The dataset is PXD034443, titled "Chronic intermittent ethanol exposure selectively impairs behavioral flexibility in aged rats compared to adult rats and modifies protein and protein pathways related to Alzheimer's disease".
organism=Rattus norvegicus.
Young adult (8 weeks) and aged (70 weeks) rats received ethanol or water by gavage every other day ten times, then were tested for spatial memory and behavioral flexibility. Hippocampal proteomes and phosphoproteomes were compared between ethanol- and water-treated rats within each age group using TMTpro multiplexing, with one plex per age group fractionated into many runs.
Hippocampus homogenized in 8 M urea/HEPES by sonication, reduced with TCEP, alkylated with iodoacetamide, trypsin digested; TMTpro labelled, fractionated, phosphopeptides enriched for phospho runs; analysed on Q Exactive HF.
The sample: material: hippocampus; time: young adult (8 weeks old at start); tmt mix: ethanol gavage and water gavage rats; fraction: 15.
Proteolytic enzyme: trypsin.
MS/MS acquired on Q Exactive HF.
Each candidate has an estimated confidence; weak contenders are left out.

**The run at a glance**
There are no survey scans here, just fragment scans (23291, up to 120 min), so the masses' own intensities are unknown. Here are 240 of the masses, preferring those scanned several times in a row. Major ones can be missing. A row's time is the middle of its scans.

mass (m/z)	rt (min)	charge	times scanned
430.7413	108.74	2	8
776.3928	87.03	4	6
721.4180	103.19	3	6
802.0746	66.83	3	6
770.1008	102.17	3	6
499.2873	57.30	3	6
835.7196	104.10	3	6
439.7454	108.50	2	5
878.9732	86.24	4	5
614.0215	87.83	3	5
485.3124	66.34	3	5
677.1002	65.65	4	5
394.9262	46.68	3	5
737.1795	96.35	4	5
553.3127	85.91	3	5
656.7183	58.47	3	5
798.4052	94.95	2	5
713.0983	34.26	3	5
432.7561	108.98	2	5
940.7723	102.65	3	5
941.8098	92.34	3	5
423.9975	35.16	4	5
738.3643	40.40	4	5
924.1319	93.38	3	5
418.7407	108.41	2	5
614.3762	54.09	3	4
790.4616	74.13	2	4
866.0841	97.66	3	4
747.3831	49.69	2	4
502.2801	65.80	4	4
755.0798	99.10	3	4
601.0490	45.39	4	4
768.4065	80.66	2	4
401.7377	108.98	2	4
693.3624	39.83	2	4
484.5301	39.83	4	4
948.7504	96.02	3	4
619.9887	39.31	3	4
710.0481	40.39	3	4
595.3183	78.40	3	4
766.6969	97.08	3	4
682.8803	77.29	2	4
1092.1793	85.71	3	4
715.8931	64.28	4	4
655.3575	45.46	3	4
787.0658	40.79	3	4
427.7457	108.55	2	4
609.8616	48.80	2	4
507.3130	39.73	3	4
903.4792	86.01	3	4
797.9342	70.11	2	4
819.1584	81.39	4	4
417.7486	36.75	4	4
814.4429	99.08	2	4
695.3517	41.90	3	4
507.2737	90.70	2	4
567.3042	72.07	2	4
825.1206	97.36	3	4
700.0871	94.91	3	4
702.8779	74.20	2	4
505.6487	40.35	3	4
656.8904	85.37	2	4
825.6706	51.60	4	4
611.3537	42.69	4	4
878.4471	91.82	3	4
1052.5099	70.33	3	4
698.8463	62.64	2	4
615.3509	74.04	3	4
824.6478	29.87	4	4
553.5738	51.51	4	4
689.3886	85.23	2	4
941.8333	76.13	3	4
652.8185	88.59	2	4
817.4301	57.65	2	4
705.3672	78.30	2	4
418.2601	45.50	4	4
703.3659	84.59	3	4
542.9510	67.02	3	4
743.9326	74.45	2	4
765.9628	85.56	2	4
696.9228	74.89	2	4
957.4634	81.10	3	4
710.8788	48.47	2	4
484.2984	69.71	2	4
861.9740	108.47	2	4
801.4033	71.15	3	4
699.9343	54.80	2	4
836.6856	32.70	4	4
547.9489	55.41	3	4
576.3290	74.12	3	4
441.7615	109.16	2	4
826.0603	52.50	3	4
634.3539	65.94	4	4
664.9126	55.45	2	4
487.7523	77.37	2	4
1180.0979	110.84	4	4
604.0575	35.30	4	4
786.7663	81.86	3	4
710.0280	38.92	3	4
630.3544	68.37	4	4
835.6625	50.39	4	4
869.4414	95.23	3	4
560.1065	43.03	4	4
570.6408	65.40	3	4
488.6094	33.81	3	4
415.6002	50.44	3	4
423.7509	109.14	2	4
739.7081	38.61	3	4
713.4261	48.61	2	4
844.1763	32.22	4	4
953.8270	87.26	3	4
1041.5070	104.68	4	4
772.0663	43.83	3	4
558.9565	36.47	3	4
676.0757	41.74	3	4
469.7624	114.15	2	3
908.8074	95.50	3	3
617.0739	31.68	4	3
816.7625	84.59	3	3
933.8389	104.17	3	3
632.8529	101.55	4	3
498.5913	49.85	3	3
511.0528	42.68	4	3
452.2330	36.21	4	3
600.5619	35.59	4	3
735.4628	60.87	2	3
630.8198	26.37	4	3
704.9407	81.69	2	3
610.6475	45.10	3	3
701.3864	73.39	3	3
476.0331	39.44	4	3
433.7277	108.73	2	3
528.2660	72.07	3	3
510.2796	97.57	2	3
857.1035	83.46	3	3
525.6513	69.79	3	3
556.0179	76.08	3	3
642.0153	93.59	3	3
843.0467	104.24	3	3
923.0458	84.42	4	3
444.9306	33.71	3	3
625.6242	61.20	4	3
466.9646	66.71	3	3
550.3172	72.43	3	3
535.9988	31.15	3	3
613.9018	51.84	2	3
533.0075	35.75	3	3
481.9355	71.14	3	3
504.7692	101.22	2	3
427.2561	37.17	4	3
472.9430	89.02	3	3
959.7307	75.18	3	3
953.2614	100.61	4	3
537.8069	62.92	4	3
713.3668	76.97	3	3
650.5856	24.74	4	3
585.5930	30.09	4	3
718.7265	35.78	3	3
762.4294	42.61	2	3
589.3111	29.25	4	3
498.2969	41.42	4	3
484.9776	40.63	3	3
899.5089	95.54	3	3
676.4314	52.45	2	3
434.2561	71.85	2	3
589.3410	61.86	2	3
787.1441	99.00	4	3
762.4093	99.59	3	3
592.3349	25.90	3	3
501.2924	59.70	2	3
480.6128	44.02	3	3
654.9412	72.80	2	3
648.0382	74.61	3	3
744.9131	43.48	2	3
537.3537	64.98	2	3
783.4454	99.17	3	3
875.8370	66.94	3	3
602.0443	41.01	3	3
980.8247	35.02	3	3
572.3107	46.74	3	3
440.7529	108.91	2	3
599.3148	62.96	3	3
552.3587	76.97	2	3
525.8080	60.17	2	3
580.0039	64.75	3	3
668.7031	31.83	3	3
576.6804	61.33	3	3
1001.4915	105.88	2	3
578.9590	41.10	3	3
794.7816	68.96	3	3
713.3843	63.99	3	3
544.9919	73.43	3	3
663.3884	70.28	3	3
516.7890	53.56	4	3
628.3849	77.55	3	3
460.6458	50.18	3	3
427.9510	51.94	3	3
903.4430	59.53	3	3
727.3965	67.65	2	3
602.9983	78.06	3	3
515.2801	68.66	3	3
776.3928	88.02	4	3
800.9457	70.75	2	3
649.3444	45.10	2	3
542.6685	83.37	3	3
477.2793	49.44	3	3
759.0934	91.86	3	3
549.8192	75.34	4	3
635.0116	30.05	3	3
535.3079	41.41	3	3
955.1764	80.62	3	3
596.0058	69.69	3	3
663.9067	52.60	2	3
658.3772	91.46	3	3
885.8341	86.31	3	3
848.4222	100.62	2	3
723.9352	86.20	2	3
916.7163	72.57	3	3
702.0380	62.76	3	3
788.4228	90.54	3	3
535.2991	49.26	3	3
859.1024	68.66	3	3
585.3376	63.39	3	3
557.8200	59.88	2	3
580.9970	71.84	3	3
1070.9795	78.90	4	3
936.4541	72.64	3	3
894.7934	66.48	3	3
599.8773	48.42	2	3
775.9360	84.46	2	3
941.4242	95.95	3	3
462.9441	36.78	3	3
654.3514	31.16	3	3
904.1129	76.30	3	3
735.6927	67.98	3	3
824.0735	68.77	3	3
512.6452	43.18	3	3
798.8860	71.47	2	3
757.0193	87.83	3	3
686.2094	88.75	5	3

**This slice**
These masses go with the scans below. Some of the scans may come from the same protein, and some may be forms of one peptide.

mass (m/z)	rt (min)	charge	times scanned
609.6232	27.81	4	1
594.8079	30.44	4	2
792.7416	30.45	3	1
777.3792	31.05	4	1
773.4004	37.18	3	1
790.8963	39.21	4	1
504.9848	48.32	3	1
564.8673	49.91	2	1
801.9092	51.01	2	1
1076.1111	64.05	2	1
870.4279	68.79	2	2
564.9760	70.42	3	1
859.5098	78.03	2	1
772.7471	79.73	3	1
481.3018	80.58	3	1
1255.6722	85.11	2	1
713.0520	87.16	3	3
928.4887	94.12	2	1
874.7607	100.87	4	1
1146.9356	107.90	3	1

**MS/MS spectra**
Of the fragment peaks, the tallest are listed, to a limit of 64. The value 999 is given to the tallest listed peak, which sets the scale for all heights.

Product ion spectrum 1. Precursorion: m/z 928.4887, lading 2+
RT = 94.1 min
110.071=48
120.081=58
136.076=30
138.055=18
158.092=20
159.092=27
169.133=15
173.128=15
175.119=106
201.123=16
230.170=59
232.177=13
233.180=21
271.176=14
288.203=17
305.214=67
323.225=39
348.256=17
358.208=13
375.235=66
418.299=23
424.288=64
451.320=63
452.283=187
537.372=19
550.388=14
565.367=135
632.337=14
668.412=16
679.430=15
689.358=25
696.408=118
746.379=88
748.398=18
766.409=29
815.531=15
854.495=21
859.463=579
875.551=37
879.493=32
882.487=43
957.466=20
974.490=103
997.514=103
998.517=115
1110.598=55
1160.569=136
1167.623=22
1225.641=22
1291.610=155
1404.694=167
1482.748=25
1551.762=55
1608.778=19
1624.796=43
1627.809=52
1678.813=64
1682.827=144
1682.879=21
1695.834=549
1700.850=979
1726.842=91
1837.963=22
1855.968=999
Ion assignments: y1 +R at 175.119; y2 +L at 288.203; y3 +S at 375.235; y5 +QE at 632.337; y6 +G at 689.358; y7 +G at 746.379; y8 +I at 859.463; y9 +D at 974.490; y10 +W at 1160.569; y11 +M at 1291.610; y12 +L at 1404.694; b1 +(tmtpro)-F at 452.283; b2 +L at 565.367; b3 +M at 696.408; b4 +W at 882.487; b5 +D at 997.514; b6 +I at 1110.598; b7 +G at 1167.623; y1-NH3 at 158.092; y2-NH3 at 271.176; y3-NH3 at 358.208; y9-NH3 at 957.466; a1 at 424.288; a2 at 537.372; a3 at 668.412; a4 at 854.495; precursor at 1855.968; imm F at 120.081; imm W at 159.092; tag ion at 305.214; b5+i at 998.517
Putative peptide: (tmtpro)-FLMWDIGGQESLR (confidence 99%)

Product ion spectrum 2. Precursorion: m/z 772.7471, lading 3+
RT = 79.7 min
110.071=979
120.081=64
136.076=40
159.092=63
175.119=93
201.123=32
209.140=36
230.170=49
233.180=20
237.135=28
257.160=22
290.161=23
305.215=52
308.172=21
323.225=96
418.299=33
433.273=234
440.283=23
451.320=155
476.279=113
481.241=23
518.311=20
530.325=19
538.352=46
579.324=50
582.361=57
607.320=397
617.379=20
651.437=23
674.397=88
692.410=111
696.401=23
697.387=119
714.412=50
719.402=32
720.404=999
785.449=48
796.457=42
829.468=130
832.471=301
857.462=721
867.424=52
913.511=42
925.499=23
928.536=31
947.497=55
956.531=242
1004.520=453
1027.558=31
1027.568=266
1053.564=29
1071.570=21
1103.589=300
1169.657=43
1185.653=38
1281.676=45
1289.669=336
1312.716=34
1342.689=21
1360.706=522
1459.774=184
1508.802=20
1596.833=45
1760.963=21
Ion assignments: y1 +R at 175.119; y4 +MLV at 518.311; y5 +V at 617.379; y7 +SQ at 832.471; y8 +D at 947.497; y9 +G at 1004.520; y10 +V at 1103.589; y11 +W at 1289.669; y12 +A at 1360.706; y13 +V at 1459.774; y14 +H at 1596.833; b2 +(tmtpro)-GN at 476.279; b3 +M at 607.320; b4 +L at 720.404; b5 +H at 857.462; b6 +V at 956.531; b7 +A at 1027.568; b9 +WV at 1312.716; b17^2 at 1071.570; y2-NH3 at 257.160; y12-H2O at 1342.689; a3 at 579.324; a4 at 692.410; a5 at 829.468; a6 at 928.536; internal-HV-CO at 209.140; internal-HV at 237.135; internal-HVA at 308.172; imm H at 110.071; imm W at 159.092; tag ion at 305.215
Putative peptide: (tmtpro)-GNMLHVAWVGDSQVMLVR (confidence 99%)

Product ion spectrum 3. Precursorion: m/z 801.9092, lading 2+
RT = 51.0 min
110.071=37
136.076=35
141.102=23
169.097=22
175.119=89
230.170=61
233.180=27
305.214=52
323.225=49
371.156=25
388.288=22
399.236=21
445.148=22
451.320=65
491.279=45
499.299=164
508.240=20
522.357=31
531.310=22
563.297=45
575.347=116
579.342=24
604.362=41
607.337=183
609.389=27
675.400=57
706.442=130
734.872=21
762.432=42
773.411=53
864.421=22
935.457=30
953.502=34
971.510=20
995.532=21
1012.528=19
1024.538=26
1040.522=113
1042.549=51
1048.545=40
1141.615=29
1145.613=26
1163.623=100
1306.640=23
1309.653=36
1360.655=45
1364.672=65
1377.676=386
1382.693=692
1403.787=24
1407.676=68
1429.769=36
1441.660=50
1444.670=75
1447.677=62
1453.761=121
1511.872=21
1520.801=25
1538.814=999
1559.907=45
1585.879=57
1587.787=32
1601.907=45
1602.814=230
Ion assignments: y1 +R at 175.119; y4 +M(ox)QL at 563.297; b2 +(tmtpro)-GE at 491.279; b3 +L at 604.362; b4 +A at 675.400; b5 +S at 762.432; b7 +YD at 1040.522; y3-NH3 at 399.236; y4-CH4SO at 499.299; y7-CH4SO at 864.421; y8-CH4SO at 935.457; y9-CH4SO at 1048.545; a7 at 1012.528; precursor at 1602.814; imm Y at 136.076; tag ion at 305.214
Putative peptide: (tmtpro)-GELASYDM(ox)QLR (confidence 90%)

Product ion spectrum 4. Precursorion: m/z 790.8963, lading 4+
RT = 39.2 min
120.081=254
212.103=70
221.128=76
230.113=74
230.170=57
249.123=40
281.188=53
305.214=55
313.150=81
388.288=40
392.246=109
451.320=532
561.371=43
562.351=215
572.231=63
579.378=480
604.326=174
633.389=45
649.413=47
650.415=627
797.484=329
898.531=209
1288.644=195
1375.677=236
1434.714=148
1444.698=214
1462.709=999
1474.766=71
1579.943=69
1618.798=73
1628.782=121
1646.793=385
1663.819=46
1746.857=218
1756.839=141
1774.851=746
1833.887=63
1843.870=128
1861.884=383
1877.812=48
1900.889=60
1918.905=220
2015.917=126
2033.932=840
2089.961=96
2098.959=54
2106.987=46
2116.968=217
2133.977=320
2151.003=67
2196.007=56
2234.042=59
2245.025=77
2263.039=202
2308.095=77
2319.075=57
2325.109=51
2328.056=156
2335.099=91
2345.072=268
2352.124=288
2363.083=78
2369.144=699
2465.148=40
Ion assignments: y1 +K(tmtpro) at 451.320; y2 +Q at 579.378; y3 +A at 650.415; y4 +F at 797.484; y5 +T at 898.531; b1 +(tmtpro)-S at 392.246; b3 +PD at 604.326; b9 at 1288.644; b10 +S at 1375.677; b11 +S at 1462.709; b13 +PS at 1646.793; b14 +Q at 1774.851; b15 +S at 1861.884; b16 +G at 1918.905; b17 +D at 2033.932; b19 +TQ at 2263.039; y2-H2O at 561.371; y2-NH3 at 562.351; y3-NH3 at 633.389; b11-H2O at 1444.698; b13-H2O at 1628.782; b14-H2O at 1756.839; b15-H2O at 1843.870; b16-H2O at 1900.889; b17-H2O at 2015.917; b18-H2O at 2116.968; b19-H2O at 2245.025; a11 at 1434.714; a13 at 1618.798; a14 at 1746.857; a15 at 1833.887; internal-TQ-H2O at 212.103; internal-TF-CO at 221.128; internal-TQ at 230.113; internal-TF at 249.123; internal-PSQ at 313.150; internal-PSQSGD at 572.231; imm F at 120.081; tag ion at 305.214
Putative peptide: (tmtpro)-SPDGVNREESSPSQSGDTQTFAQK(tmtpro) (confidence 99%)

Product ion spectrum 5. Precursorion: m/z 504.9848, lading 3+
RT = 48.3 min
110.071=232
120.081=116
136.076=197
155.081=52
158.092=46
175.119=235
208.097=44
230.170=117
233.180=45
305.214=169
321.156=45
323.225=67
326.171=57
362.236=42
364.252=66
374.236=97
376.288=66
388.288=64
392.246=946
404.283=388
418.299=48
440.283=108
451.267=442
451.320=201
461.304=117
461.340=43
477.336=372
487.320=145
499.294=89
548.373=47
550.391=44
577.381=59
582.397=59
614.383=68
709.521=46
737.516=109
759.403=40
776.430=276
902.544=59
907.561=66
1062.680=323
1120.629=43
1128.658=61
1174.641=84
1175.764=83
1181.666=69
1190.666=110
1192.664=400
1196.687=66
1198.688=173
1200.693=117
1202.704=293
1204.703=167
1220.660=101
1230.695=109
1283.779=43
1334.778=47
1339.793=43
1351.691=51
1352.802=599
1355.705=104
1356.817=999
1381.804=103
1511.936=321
Ion assignments: y1 +R at 175.119; y3 +LY at 451.267; y6 +PLD at 776.430; b1 +(tmtpro)-K(tmtpro) at 737.516; b4 +PLD at 1062.680; b5 +L at 1175.764; y1-NH3 at 158.092; y2-NH3 at 321.156; y6-NH3 at 759.403; a1 at 709.521; imm Y at 136.076; tag ion at 305.214
Putative peptide: (tmtpro)-K(tmtpro)PLDLYR (confidence 95%)

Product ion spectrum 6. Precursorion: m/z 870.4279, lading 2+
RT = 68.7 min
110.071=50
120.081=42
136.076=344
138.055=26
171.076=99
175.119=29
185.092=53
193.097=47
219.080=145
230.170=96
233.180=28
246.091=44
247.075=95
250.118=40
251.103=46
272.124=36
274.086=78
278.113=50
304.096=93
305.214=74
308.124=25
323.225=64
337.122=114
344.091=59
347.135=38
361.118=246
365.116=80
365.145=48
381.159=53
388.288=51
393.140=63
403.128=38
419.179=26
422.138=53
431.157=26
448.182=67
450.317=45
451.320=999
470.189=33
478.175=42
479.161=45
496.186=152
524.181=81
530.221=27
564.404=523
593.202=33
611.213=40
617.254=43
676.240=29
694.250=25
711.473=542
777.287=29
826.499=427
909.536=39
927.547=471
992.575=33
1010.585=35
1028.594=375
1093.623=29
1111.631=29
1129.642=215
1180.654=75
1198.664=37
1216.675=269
Ion assignments: y1 +K(tmtpro) at 451.320; y2 +I at 564.404; y3 +F at 711.473; y4 +D at 826.499; y5 +T at 927.547; y6 +T at 1028.594; y7 +T at 1129.642; y8 +S at 1216.675; b2 +DM at 247.075; b3 +G at 304.096; b4 +G at 361.118; b5 +Y at 524.181; b6 +S at 611.213; y5-H2O at 909.536; y6-H2O at 1010.585; y7-H2O at 1111.631; y8-H2O at 1198.664; b6-H2O at 593.202; b7-H2O at 694.250; a2 at 219.080; a5 at 496.186; internal-MGG at 246.091; internal-YS at 251.103; internal-GGY at 278.113; internal-GYS at 308.124; internal-GGYS at 365.145; internal-TTTD at 419.179; imm F at 120.081; imm Y at 136.076; tag ion at 305.214
Putative peptide: DMGGYSTTTDFIK(tmtpro) (confidence 99%)

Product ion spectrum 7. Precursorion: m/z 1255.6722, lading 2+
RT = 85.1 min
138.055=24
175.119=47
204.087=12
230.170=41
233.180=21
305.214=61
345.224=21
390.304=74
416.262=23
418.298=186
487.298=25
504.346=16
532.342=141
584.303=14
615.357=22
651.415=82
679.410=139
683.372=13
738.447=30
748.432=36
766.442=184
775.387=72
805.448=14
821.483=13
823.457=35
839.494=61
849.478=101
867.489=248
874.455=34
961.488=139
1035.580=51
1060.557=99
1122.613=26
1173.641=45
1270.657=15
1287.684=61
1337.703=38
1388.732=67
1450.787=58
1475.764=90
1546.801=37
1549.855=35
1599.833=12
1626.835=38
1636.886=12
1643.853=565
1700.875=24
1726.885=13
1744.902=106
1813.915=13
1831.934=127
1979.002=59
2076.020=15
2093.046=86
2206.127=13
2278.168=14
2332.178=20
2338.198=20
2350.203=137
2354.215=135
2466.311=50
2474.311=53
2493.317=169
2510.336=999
Ion assignments: y1 +R at 175.119; y3 +GL at 345.224; y4 +A at 416.262; y5 +A at 487.298; y6 +Q at 615.357; y7 +C(cam) at 775.387; y8 +V at 874.455; y9 +S at 961.488; y10 +V at 1060.557; y11 +I at 1173.641; y12 +N at 1287.684; y13 +T at 1388.732; y14 +S at 1475.764; y15 +A at 1546.801; y16 +P at 1643.853; y17 +T at 1744.902; y18 +S at 1831.934; y19 +F at 1979.002; y20 +N at 2093.046; b1 +(tmtpro)-L at 418.298; b2 +N at 532.342; b3 +F at 679.410; b4 +S at 766.442; b5 +T at 867.489; b7 +PA at 1035.580; b8 +S at 1122.613; b10 +TN at 1337.703; b11 +I at 1450.787; b12 +V at 1549.855; b13 +S at 1636.886; y12-NH3 at 1270.657; y16-NH3 at 1626.835; y17-H2O at 1726.885; y18-H2O at 1813.915; y20-NH3 at 2076.020; b4-H2O at 748.432; b5-H2O at 849.478; b19-NH3 at 2206.127; a1 at 390.304; a2 at 504.346; a3 at 651.415; a4 at 738.447; a5 at 839.494; precursor at 2510.336; internal-PASTNI at 584.303; tag ion at 305.214
Putative peptide: (tmtpro)-LNFSTPASTNIVSVC(cam)QAAGLR (confidence 99%)

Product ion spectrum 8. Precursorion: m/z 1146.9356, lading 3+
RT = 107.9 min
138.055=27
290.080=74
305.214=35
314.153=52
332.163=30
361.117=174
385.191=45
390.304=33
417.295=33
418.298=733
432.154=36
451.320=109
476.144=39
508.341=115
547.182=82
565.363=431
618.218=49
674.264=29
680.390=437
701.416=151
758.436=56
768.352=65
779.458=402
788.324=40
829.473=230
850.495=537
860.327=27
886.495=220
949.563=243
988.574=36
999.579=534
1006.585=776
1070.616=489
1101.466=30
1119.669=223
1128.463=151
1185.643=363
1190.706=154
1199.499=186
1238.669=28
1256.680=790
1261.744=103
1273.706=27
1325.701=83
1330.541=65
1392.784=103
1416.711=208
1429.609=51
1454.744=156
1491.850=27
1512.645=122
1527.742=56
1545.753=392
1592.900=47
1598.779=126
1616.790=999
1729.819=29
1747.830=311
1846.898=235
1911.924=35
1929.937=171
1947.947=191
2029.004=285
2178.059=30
Ion assignments: y1 +K(tmtpro) at 451.320; y2 +G at 508.341; y3 +G at 565.363; y4 +D at 680.390; y5 +V at 779.458; y6 +A at 850.495; y7 +V at 949.563; y8 +G at 1006.585; y9 +L at 1119.669; y10 +A at 1190.706; y11 +A at 1261.744; y12 +M at 1392.784; y13 +V at 1491.850; y14 +T at 1592.900; b1 +(tmtpro)-L at 418.298; b4 +PGE at 701.416; b5 +G at 758.436; b6 +A at 829.473; b7 +G at 886.495; b8 +L at 999.579; b9 +A at 1070.616; b10 +D at 1185.643; b11 +A at 1256.680; b12 +C(cam) at 1416.711; b13 +E at 1545.753; b14 +A at 1616.790; b15 +M at 1747.830; b16 +V at 1846.898; b17 +T at 1947.947; b19 +VM at 2178.059; y8-H2O at 988.574; b11-H2O at 1238.669; b13-H2O at 1527.742; b14-H2O at 1598.779; b15-H2O at 1729.819; b17-H2O at 1929.937; b18-H2O at 2029.004; a1 at 390.304; internal-C(cam)E at 290.080; internal-MVT-H2O at 314.153; internal-MVT at 332.163; internal-AC(cam)E at 361.117; internal-AC(cam)EA at 432.154; internal-DAC(cam)E at 476.144; tag ion at 305.214
Putative peptide: (tmtpro)-LPGEGAGLADAC(cam)EAMVTVMAALGVAVDGGK(tmtpro) (confidence 99%)

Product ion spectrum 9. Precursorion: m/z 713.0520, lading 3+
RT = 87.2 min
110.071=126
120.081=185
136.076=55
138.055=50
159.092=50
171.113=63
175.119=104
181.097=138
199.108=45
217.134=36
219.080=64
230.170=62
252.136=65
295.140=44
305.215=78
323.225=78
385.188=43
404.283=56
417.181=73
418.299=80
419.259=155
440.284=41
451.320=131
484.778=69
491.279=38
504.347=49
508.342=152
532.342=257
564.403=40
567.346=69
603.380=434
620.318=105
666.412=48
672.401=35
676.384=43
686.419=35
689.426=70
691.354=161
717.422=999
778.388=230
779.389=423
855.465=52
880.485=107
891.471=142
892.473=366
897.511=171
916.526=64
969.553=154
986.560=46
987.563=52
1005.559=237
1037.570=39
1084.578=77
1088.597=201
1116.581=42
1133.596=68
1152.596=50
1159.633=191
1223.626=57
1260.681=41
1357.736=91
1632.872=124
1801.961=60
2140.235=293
Ion assignments: y1 +R at 175.119; y5 at 620.318; y6 +A at 691.354; y7 +S at 778.388; y8 +L at 891.471; b1 +(tmtpro)-N at 419.259; b2 +I at 532.342; b3 +A at 603.380; b4 +N at 717.422; b7 +PTA at 986.560; b8 +M(ox) at 1133.596; b6-H2O at 897.511; a2 at 504.347; a4 at 689.426; internal-PTAM(ox) at 417.181; tag ion at 305.215; b7+i at 987.563
Putative peptide: (tmtpro)-NIANPTAM(ox)LLSASNMLR (confidence 99%)

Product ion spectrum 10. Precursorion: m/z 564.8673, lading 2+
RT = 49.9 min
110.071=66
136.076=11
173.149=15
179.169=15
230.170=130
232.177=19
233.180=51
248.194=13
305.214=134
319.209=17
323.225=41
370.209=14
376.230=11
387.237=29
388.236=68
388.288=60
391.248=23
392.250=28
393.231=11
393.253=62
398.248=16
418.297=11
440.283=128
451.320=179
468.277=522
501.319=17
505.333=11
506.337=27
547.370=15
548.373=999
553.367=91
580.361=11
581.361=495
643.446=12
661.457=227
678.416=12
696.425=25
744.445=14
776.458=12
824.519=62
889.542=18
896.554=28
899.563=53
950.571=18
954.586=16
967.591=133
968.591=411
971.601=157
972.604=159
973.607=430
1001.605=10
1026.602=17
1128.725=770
Ion assignments: nothing assigned
Putative peptide: unknown

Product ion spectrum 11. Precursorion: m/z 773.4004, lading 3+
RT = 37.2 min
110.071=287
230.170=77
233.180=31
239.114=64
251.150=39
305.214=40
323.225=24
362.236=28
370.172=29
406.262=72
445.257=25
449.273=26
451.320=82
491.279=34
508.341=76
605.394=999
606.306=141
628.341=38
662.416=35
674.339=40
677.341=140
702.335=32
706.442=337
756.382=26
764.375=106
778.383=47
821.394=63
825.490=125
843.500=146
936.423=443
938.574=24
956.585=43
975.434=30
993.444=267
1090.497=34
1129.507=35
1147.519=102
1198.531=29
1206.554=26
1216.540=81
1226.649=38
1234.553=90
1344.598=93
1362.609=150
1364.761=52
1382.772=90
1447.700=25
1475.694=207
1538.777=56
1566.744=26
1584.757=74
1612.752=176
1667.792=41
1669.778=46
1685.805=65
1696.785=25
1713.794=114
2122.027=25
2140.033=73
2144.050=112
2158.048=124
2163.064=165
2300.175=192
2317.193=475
Ion assignments: y1 +K(tmtpro) at 451.320; y2 +G at 508.341; y3 +P at 605.394; y4 +T at 706.442; y5 +H at 843.500; y6 +L at 956.585; y11 at 1382.772; b1 +(tmtpro)-G at 362.236; b2 +E at 491.279; b3 +D at 606.306; b4 +A at 677.341; b5 +S at 764.375; b6 +G at 821.394; b7 +D at 936.423; b8 +G at 993.444; b9 +P at 1090.497; b10 +G at 1147.519; b11 +S at 1234.553; b12 +Q at 1362.609; b13 +L at 1475.694; b14 +H at 1612.752; b15 +T at 1713.794; y5-H2O at 825.490; y6-H2O at 938.574; y11-H2O at 1364.761; b8-H2O at 975.434; b10-H2O at 1129.507; b11-H2O at 1216.540; b12-H2O at 1344.598; b15-NH3 at 1696.785; a11 at 1206.554; a13 at 1447.700; a14 at 1584.757; a15 at 1685.805; internal-HT at 239.114; internal-LH at 251.150; internal-PGSQ at 370.172; imm H at 110.071; tag ion at 305.214
Putative peptide: (tmtpro)-GEDASGDGPGSQLHTPGK(tmtpro) (confidence 99%)

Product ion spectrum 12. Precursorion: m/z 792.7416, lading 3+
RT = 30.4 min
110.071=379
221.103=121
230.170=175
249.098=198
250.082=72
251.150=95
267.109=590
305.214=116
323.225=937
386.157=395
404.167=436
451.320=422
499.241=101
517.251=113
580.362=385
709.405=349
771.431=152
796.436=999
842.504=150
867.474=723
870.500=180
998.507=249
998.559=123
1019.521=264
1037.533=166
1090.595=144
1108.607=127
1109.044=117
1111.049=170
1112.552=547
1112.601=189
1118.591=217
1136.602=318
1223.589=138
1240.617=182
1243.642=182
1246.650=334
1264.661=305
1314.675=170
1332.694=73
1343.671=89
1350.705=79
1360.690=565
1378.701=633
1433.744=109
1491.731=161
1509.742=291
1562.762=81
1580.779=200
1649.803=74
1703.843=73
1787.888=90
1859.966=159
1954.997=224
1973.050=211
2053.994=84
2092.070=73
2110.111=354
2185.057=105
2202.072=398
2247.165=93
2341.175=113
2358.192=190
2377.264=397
Ion assignments: y1 +K(tmtpro) at 451.320; y2 +E at 580.362; y3 +E at 709.405; y4 +S at 796.436; y5 +A at 867.474; y6 +M at 998.507; y7 +N at 1112.552; y8 +Q at 1240.617; b6 at 1037.533; b7 +V at 1136.602; b8 +Q at 1264.661; b9 +N at 1378.701; b10 +M at 1509.742; b11 +A at 1580.779; y8-NH3 at 1223.589; y13-H2O at 1787.888; b6-H2O at 1019.521; b7-H2O at 1118.591; b8-H2O at 1246.650; b9-H2O at 1360.690; b10-H2O at 1491.731; b11-H2O at 1562.762; b12-H2O at 1649.803; a7 at 1108.607; a9 at 1350.705; internal-HL at 251.150; imm H at 110.071; tag ion at 305.214
Putative peptide: (tmtpro)-EHHLSEVQNMASEEK(tmtpro) (confidence 99%)

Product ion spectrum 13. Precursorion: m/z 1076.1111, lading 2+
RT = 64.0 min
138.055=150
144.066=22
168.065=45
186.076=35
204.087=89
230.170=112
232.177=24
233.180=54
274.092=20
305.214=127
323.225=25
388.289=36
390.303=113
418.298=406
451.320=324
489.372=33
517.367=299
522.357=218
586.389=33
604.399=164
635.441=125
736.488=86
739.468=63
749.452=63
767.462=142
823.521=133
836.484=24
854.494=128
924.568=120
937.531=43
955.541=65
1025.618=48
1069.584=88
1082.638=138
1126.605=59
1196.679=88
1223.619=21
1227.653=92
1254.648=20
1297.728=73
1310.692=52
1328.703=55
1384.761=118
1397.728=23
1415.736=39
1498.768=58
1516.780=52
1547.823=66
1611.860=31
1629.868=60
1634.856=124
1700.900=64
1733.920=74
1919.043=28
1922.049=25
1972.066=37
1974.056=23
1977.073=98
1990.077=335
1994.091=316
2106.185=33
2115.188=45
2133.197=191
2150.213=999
Ion assignments: y1 +K(tmtpro) at 451.320; y2 +A at 522.357; y3 +L at 635.441; y4 +T at 736.488; y5 +S at 823.521; y6 +T at 924.568; y7 +T at 1025.618; y8 +G at 1082.638; y9 +N at 1196.679; y10 +T at 1297.728; y11 +S at 1384.761; y12 +Y at 1547.823; y13 +S at 1634.856; y14 +V at 1733.920; b1 +(tmtpro)-L at 418.298; b2 +V at 517.367; b3 +S at 604.399; b4 +Y at 767.462; b5 +S at 854.494; b6 +T at 955.541; b7 +N at 1069.584; b8 +G at 1126.605; b9 +T at 1227.653; b10 +T at 1328.703; b11 +S at 1415.736; b12 +T at 1516.780; b13 +L at 1629.868; b14 +A at 1700.900; b3-H2O at 586.389; b4-H2O at 749.452; b5-H2O at 836.484; b6-H2O at 937.531; b10-H2O at 1310.692; b11-H2O at 1397.728; b12-H2O at 1498.768; b13-H2O at 1611.860; a1 at 390.303; a2 at 489.372; a4 at 739.468; tag ion at 305.214
Putative peptide: (tmtpro)-LVSYSTNGTTSTLAK(tmtpro) (confidence 99%)

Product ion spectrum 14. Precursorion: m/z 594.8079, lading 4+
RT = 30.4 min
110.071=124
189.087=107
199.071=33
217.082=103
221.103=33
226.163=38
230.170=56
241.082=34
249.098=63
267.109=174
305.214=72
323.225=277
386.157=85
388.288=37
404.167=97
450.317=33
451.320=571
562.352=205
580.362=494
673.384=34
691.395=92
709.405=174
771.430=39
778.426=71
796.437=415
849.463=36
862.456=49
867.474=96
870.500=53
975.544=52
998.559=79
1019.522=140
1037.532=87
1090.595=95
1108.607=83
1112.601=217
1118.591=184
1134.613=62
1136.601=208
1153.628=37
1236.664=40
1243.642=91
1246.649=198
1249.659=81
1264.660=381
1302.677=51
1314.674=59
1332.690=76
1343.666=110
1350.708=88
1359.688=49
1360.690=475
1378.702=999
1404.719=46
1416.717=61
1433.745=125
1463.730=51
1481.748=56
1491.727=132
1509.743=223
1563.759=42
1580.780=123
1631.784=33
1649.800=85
Same neutral mass as scan 12, at another charge and at about the same time. The peaks in common include that scan's b9, b10, b11, y1, y2, y3, y4 and y5.
Ion assignments: y1 +K(tmtpro) at 451.320; y1^2 at 226.163; y2 +E at 580.362; y3 +E at 709.405; y4 +S at 796.437; y5 +A at 867.474; b6 at 1037.532; b7 +V at 1136.601; b8 +Q at 1264.660; b9 +N at 1378.702; b10 +M at 1509.743; b11 +A at 1580.780; y2-H2O at 562.352; y3-H2O at 691.395; y4-H2O at 778.426; y5-H2O at 849.463; b6-H2O at 1019.522; b7-H2O at 1118.591; b8-H2O at 1246.649; b9-H2O at 1360.690; b10-H2O at 1491.727; b11-NH3 at 1563.759; b12-H2O at 1649.800; a7 at 1108.607; a8 at 1236.664; a9 at 1350.708; a10 at 1481.748; internal-SE-CO at 189.087; internal-SE-H2O at 199.071; internal-SE at 217.082; imm H at 110.071; tag ion at 305.214
Putative peptide: (tmtpro)-EHHLSEVQNMASEEK(tmtpro) (confidence 99%)

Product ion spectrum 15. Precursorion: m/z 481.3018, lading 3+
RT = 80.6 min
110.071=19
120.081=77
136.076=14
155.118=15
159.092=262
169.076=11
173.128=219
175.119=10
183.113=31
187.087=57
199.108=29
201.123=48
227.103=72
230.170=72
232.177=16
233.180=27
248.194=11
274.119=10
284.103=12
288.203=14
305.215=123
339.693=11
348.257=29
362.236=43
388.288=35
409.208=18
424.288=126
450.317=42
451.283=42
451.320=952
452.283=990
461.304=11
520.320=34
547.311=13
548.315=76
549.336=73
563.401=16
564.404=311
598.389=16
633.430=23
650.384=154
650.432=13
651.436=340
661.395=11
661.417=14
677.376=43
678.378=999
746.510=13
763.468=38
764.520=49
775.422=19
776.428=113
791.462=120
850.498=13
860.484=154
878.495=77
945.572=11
Ion assignments: y1 +K(tmtpro) at 451.320; y2 +L at 564.404; y3 +S at 651.436; y4 +L at 764.520; b1 +(tmtpro)-F at 452.283; b2 +P at 549.336; b3 +E at 678.378; b4 +L at 791.462; b5 +S at 878.495; y3-H2O at 633.430; y4-H2O at 746.510; b5-H2O at 860.484; a1 at 424.288; a3 at 650.384; a4 at 763.468; a5 at 850.498; internal-LS-CO at 173.128; internal-LS-H2O at 183.113; internal-PE-CO at 199.108; internal-LS at 201.123; internal-PE at 227.103; imm F at 120.081; tag ion at 305.215
Putative peptide: (tmtpro)-FPELSLK(tmtpro) (confidence 99%)

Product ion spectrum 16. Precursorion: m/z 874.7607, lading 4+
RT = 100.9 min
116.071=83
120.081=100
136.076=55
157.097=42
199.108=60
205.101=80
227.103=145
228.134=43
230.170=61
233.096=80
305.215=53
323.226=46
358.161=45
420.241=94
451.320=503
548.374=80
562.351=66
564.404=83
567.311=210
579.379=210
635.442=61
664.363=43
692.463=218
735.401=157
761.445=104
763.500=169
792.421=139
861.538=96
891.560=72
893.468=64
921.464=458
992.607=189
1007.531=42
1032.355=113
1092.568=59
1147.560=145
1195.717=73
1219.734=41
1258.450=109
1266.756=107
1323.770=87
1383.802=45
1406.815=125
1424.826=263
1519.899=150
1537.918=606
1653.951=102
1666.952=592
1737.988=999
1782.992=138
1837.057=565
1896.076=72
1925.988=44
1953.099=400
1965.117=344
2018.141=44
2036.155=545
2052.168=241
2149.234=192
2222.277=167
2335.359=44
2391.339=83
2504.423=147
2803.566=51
Ion assignments: y1 +K(tmtpro) at 451.320; y2 +Q at 579.379; y3 +L at 692.463; y4 +A at 763.500; y5 +Q at 891.560; y6 +T at 992.607; y8 +NI at 1219.734; b5 at 1195.717; b6 +A at 1266.756; b7 +G at 1323.770; b8 +T at 1424.826; b9 +L at 1537.918; b10 +E at 1666.952; b11 +A at 1737.988; b12 +V at 1837.057; b13 +Q at 1965.117; b14 +A at 2036.155; b15 +I at 2149.234; b17 +QN at 2391.339; b18 +I at 2504.423; y2-NH3 at 562.351; b8-H2O at 1406.815; b9-H2O at 1519.899; b14-H2O at 2018.141; internal-VQ at 228.134; internal-EEV at 358.161; tag ion at 305.215
Putative peptide: (tmtpro)-TK(tmtpro)EEVAGTLEAVQAIQNITQALQK(tmtpro) (confidence 99%)

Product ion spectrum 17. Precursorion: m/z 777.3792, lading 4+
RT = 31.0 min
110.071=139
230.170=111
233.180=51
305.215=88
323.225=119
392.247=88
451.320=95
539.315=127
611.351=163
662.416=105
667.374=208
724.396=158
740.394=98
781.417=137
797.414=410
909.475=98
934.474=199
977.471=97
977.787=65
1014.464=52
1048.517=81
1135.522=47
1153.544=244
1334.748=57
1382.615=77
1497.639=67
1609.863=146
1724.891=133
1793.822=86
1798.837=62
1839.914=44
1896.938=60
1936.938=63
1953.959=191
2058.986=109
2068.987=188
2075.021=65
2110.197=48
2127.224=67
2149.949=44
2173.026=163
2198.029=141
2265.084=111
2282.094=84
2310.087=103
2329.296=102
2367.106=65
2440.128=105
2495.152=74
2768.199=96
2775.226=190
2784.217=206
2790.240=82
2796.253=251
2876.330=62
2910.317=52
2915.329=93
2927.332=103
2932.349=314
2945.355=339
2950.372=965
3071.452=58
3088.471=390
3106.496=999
Ion assignments: y1 +K(tmtpro) at 451.320; y2 +C(cam) at 611.351; y3 +E at 740.394; y4 +G at 797.414; y5 +H at 934.474; y6 +N at 1048.517; y8 +K(tmtpro)E at 1609.863; y9 +D at 1724.891; y10 +D at 1839.914; y11 +G at 1896.938; y12 +G at 1953.959; y13 +D at 2068.987; y14 +E at 2198.029; y17 +GGQ at 2440.128; b1 +(tmtpro)-S at 392.247; b2 +F at 539.315; b3 +Q at 667.374; b4 +G at 724.396; b5 +G at 781.417; b6 +Q at 909.475; b8 +ED at 1153.544; b11 +GGD at 1382.615; b12 +D at 1497.639; b14 +K(tmtpro)E at 2058.986; b15 +N at 2173.026; b16 +H at 2310.087; b17 +G at 2367.106; y12-NH3 at 1936.938; a16 at 2282.094; precursor at 3106.496; imm H at 110.071; tag ion at 305.215
Putative peptide: (tmtpro)-SFQGGQEDGGDDK(tmtpro)ENHGEC(cam)K(tmtpro) (confidence 99%)

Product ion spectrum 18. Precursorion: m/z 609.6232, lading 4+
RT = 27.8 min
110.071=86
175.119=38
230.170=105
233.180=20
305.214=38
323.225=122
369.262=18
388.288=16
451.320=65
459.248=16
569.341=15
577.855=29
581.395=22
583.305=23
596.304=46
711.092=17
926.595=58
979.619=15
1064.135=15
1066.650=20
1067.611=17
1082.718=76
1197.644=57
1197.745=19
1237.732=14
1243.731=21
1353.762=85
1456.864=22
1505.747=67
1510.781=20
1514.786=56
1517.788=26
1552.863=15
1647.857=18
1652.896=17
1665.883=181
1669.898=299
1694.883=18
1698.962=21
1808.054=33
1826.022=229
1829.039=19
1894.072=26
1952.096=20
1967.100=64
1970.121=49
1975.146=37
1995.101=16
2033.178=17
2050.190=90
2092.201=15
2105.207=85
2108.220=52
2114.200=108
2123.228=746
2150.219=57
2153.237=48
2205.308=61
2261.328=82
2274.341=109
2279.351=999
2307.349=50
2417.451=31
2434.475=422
Ion assignments: y1 +K(tmtpro) at 451.320; y4 +AQK(tmtpro) at 1082.718; y5 +D at 1197.745; y8 +STA at 1456.864; y10 +QN at 1698.962; b1^2 +(tmtpro)-K(tmtpro) at 369.262; b3 +QN at 979.619; b4 +S at 1066.650; b7 +TAD at 1353.762; b9 +AQ at 1552.863; tag ion at 305.214
Putative peptide: (tmtpro)-K(tmtpro)QNSTADAQK(tmtpro)K(tmtpro) (confidence 90%)

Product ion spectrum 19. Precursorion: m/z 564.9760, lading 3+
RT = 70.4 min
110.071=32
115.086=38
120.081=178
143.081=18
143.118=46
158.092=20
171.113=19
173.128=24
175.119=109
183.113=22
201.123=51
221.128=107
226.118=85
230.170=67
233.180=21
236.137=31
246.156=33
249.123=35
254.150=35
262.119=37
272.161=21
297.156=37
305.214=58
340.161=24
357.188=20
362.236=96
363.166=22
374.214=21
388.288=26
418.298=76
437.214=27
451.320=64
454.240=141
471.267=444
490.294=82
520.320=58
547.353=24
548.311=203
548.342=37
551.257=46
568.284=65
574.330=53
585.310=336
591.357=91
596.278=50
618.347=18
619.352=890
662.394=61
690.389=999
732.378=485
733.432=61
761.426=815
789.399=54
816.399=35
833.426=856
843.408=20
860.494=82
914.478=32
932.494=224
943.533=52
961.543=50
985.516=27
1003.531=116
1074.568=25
Ion assignments: y1 +R at 175.119; y2 +A at 246.156; y3 +Q at 374.214; y4 +P at 471.267; y4^2 at 236.137; y5 +N at 585.310; y6 +F at 732.378; y7 +T at 833.426; y8 +V at 932.494; y9 +A at 1003.531; y10 +A at 1074.568; b1 +(tmtpro)-G at 362.236; b2 +W at 548.311; b3 +A at 619.352; b4 +A at 690.389; b5 +A at 761.426; b6 +V at 860.494; b7 +T at 961.543; y1-NH3 at 158.092; y3-NH3 at 357.188; y4-NH3 at 454.240; y5-NH3 at 568.284; y7-NH3 at 816.399; y8-H2O at 914.478; y9-H2O at 985.516; b7-H2O at 943.533; a2 at 520.320; a3 at 591.357; a4 at 662.394; a5 at 733.432; internal-AA-CO at 115.086; internal-AA at 143.081; internal-AV-CO at 143.118; internal-AV at 171.113; internal-VT-CO at 173.128; internal-VT-H2O at 183.113; internal-VT at 201.123; internal-TF-CO at 221.128; internal-PQ at 226.118; internal-TF at 249.123; internal-AVT-H2O at 254.150; internal-FN at 262.119; internal-AVT at 272.161; internal-PQA at 297.156; internal-NPQ at 340.161; internal-TFN at 363.166; imm F at 120.081; tag ion at 305.214
Putative peptide: (tmtpro)-GWAAAVTFNPQAR (confidence 99%)

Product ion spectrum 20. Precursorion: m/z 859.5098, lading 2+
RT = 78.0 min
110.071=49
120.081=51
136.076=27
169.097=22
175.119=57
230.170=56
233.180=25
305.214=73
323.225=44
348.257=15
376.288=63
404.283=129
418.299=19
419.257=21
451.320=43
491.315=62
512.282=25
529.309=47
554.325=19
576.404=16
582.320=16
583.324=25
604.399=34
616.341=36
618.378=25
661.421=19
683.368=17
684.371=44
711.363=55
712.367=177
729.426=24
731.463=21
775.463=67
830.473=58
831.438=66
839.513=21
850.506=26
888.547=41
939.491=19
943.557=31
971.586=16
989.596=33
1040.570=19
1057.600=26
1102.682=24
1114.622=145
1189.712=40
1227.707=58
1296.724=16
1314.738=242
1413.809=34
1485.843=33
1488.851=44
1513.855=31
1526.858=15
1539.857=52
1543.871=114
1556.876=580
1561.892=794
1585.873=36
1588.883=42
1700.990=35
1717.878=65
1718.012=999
Ion assignments: y1 +R at 175.119; y5 at 529.309; y6 +S at 616.341; y7 +L at 729.426; y8 +T at 830.473; y9 +I at 943.557; y10 +N at 1057.600; y11 +G at 1114.622; y12 +I at 1227.707; y13 +S at 1314.738; b1 +(tmtpro)-V at 404.283; b2 +S at 491.315; b3 +I at 604.399; b4 +G at 661.421; b5 +N at 775.463; b6 +I at 888.547; b7 +T at 989.596; b8 +L at 1102.682; b9 +S at 1189.712; y5-NH3 at 512.282; y10-NH3 at 1040.570; y13-H2O at 1296.724; b7-H2O at 971.586; a1 at 376.288; a3 at 576.404; precursor-H2O^2 at 850.506; precursor at 1718.012; tag ion at 305.214
Putative peptide: (tmtpro)-VSIGNITLSPAVSR (confidence 99%)

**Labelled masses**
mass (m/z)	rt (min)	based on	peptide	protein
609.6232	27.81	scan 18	(tmtpro)-K(tmtpro)QNSTADAQK(tmtpro)K(tmtpro)	Numa1
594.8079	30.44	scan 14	(tmtpro)-EHHLSEVQNMASEEK(tmtpro)	Idh3B
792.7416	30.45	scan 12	(tmtpro)-EHHLSEVQNMASEEK(tmtpro)	Idh3B
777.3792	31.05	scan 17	(tmtpro)-SFQGGQEDGGDDK(tmtpro)ENHGEC(cam)K(tmtpro)	Ppm1e
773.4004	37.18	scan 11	(tmtpro)-GEDASGDGPGSQLHTPGK(tmtpro)	Numa1
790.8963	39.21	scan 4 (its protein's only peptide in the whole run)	(tmtpro)-SPDGVNREESSPSQSGDTQTFAQK(tmtpro)	Golga4 (rests on one peptide)
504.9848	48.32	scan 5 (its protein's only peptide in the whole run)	(tmtpro)-K(tmtpro)PLDLYR	Arid1a (rests on one peptide)
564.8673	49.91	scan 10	unknown	-
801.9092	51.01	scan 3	(tmtpro)-GELASYDM(ox)QLR	Idh3B
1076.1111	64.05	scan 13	(tmtpro)-LVSYSTNGTTSTLAK(tmtpro)	Sarm1
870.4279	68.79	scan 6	DMGGYSTTTDFIK(tmtpro)	Idh3B
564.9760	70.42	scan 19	(tmtpro)-GWAAAVTFNPQAR	Pfas
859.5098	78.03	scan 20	(tmtpro)-VSIGNITLSPAVSR	Fcho2
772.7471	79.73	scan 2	(tmtpro)-GNMLHVAWVGDSQVMLVR	Ppm1e
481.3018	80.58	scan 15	(tmtpro)-FPELSLK(tmtpro)	Nit1
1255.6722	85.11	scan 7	(tmtpro)-LNFSTPASTNIVSVC(cam)QAAGLR	Pfas
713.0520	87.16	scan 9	(tmtpro)-NIANPTAM(ox)LLSASNMLR	Idh3B
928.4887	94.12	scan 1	(tmtpro)-FLMWDIGGQESLR	Arl5a
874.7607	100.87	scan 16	(tmtpro)-TK(tmtpro)EEVAGTLEAVQAIQNITQALQK(tmtpro)	Fcho2
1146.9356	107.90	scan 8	(tmtpro)-LPGEGAGLADAC(cam)EAMVTVMAALGVAVDGGK(tmtpro)	Pfas

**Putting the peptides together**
- Scans 2 and 17: 2 peptides of Protein phosphatase 1E (Ppm1e, Q80Z30). These scans cover residues 336-353 and 504-523 of its 750 residues.
- Scans 3, 6, 9, 12 and 14: 4 peptides of Isocitrate dehydrogenase [NAD] subunit beta, mitochondrial (Idh3B, Q68FX0). These scans cover residues 82-96, 123-133, 318-334 and 362-374 of its 385 residues.
- Scans 7, 8 and 19: 3 peptides of Phosphoribosylformylglycinamidine synthase (Pfas, D4AB17). These scans cover residues 94-114, 773-802 and 1127-1139 of its 1337 residues.
- Scans 11 and 18: 2 peptides of Nuclear mitotic apparatus protein 1 (Numa1, A0A8I6AMK5). These scans cover residues 1091-1108 and 2004-2014 of its 2092 residues.
- Scans 16 and 20: 2 peptides of F-BAR domain only protein 2 (Fcho2, D3ZYR1). These scans cover residues 115-138 and 379-392 of its 809 residues.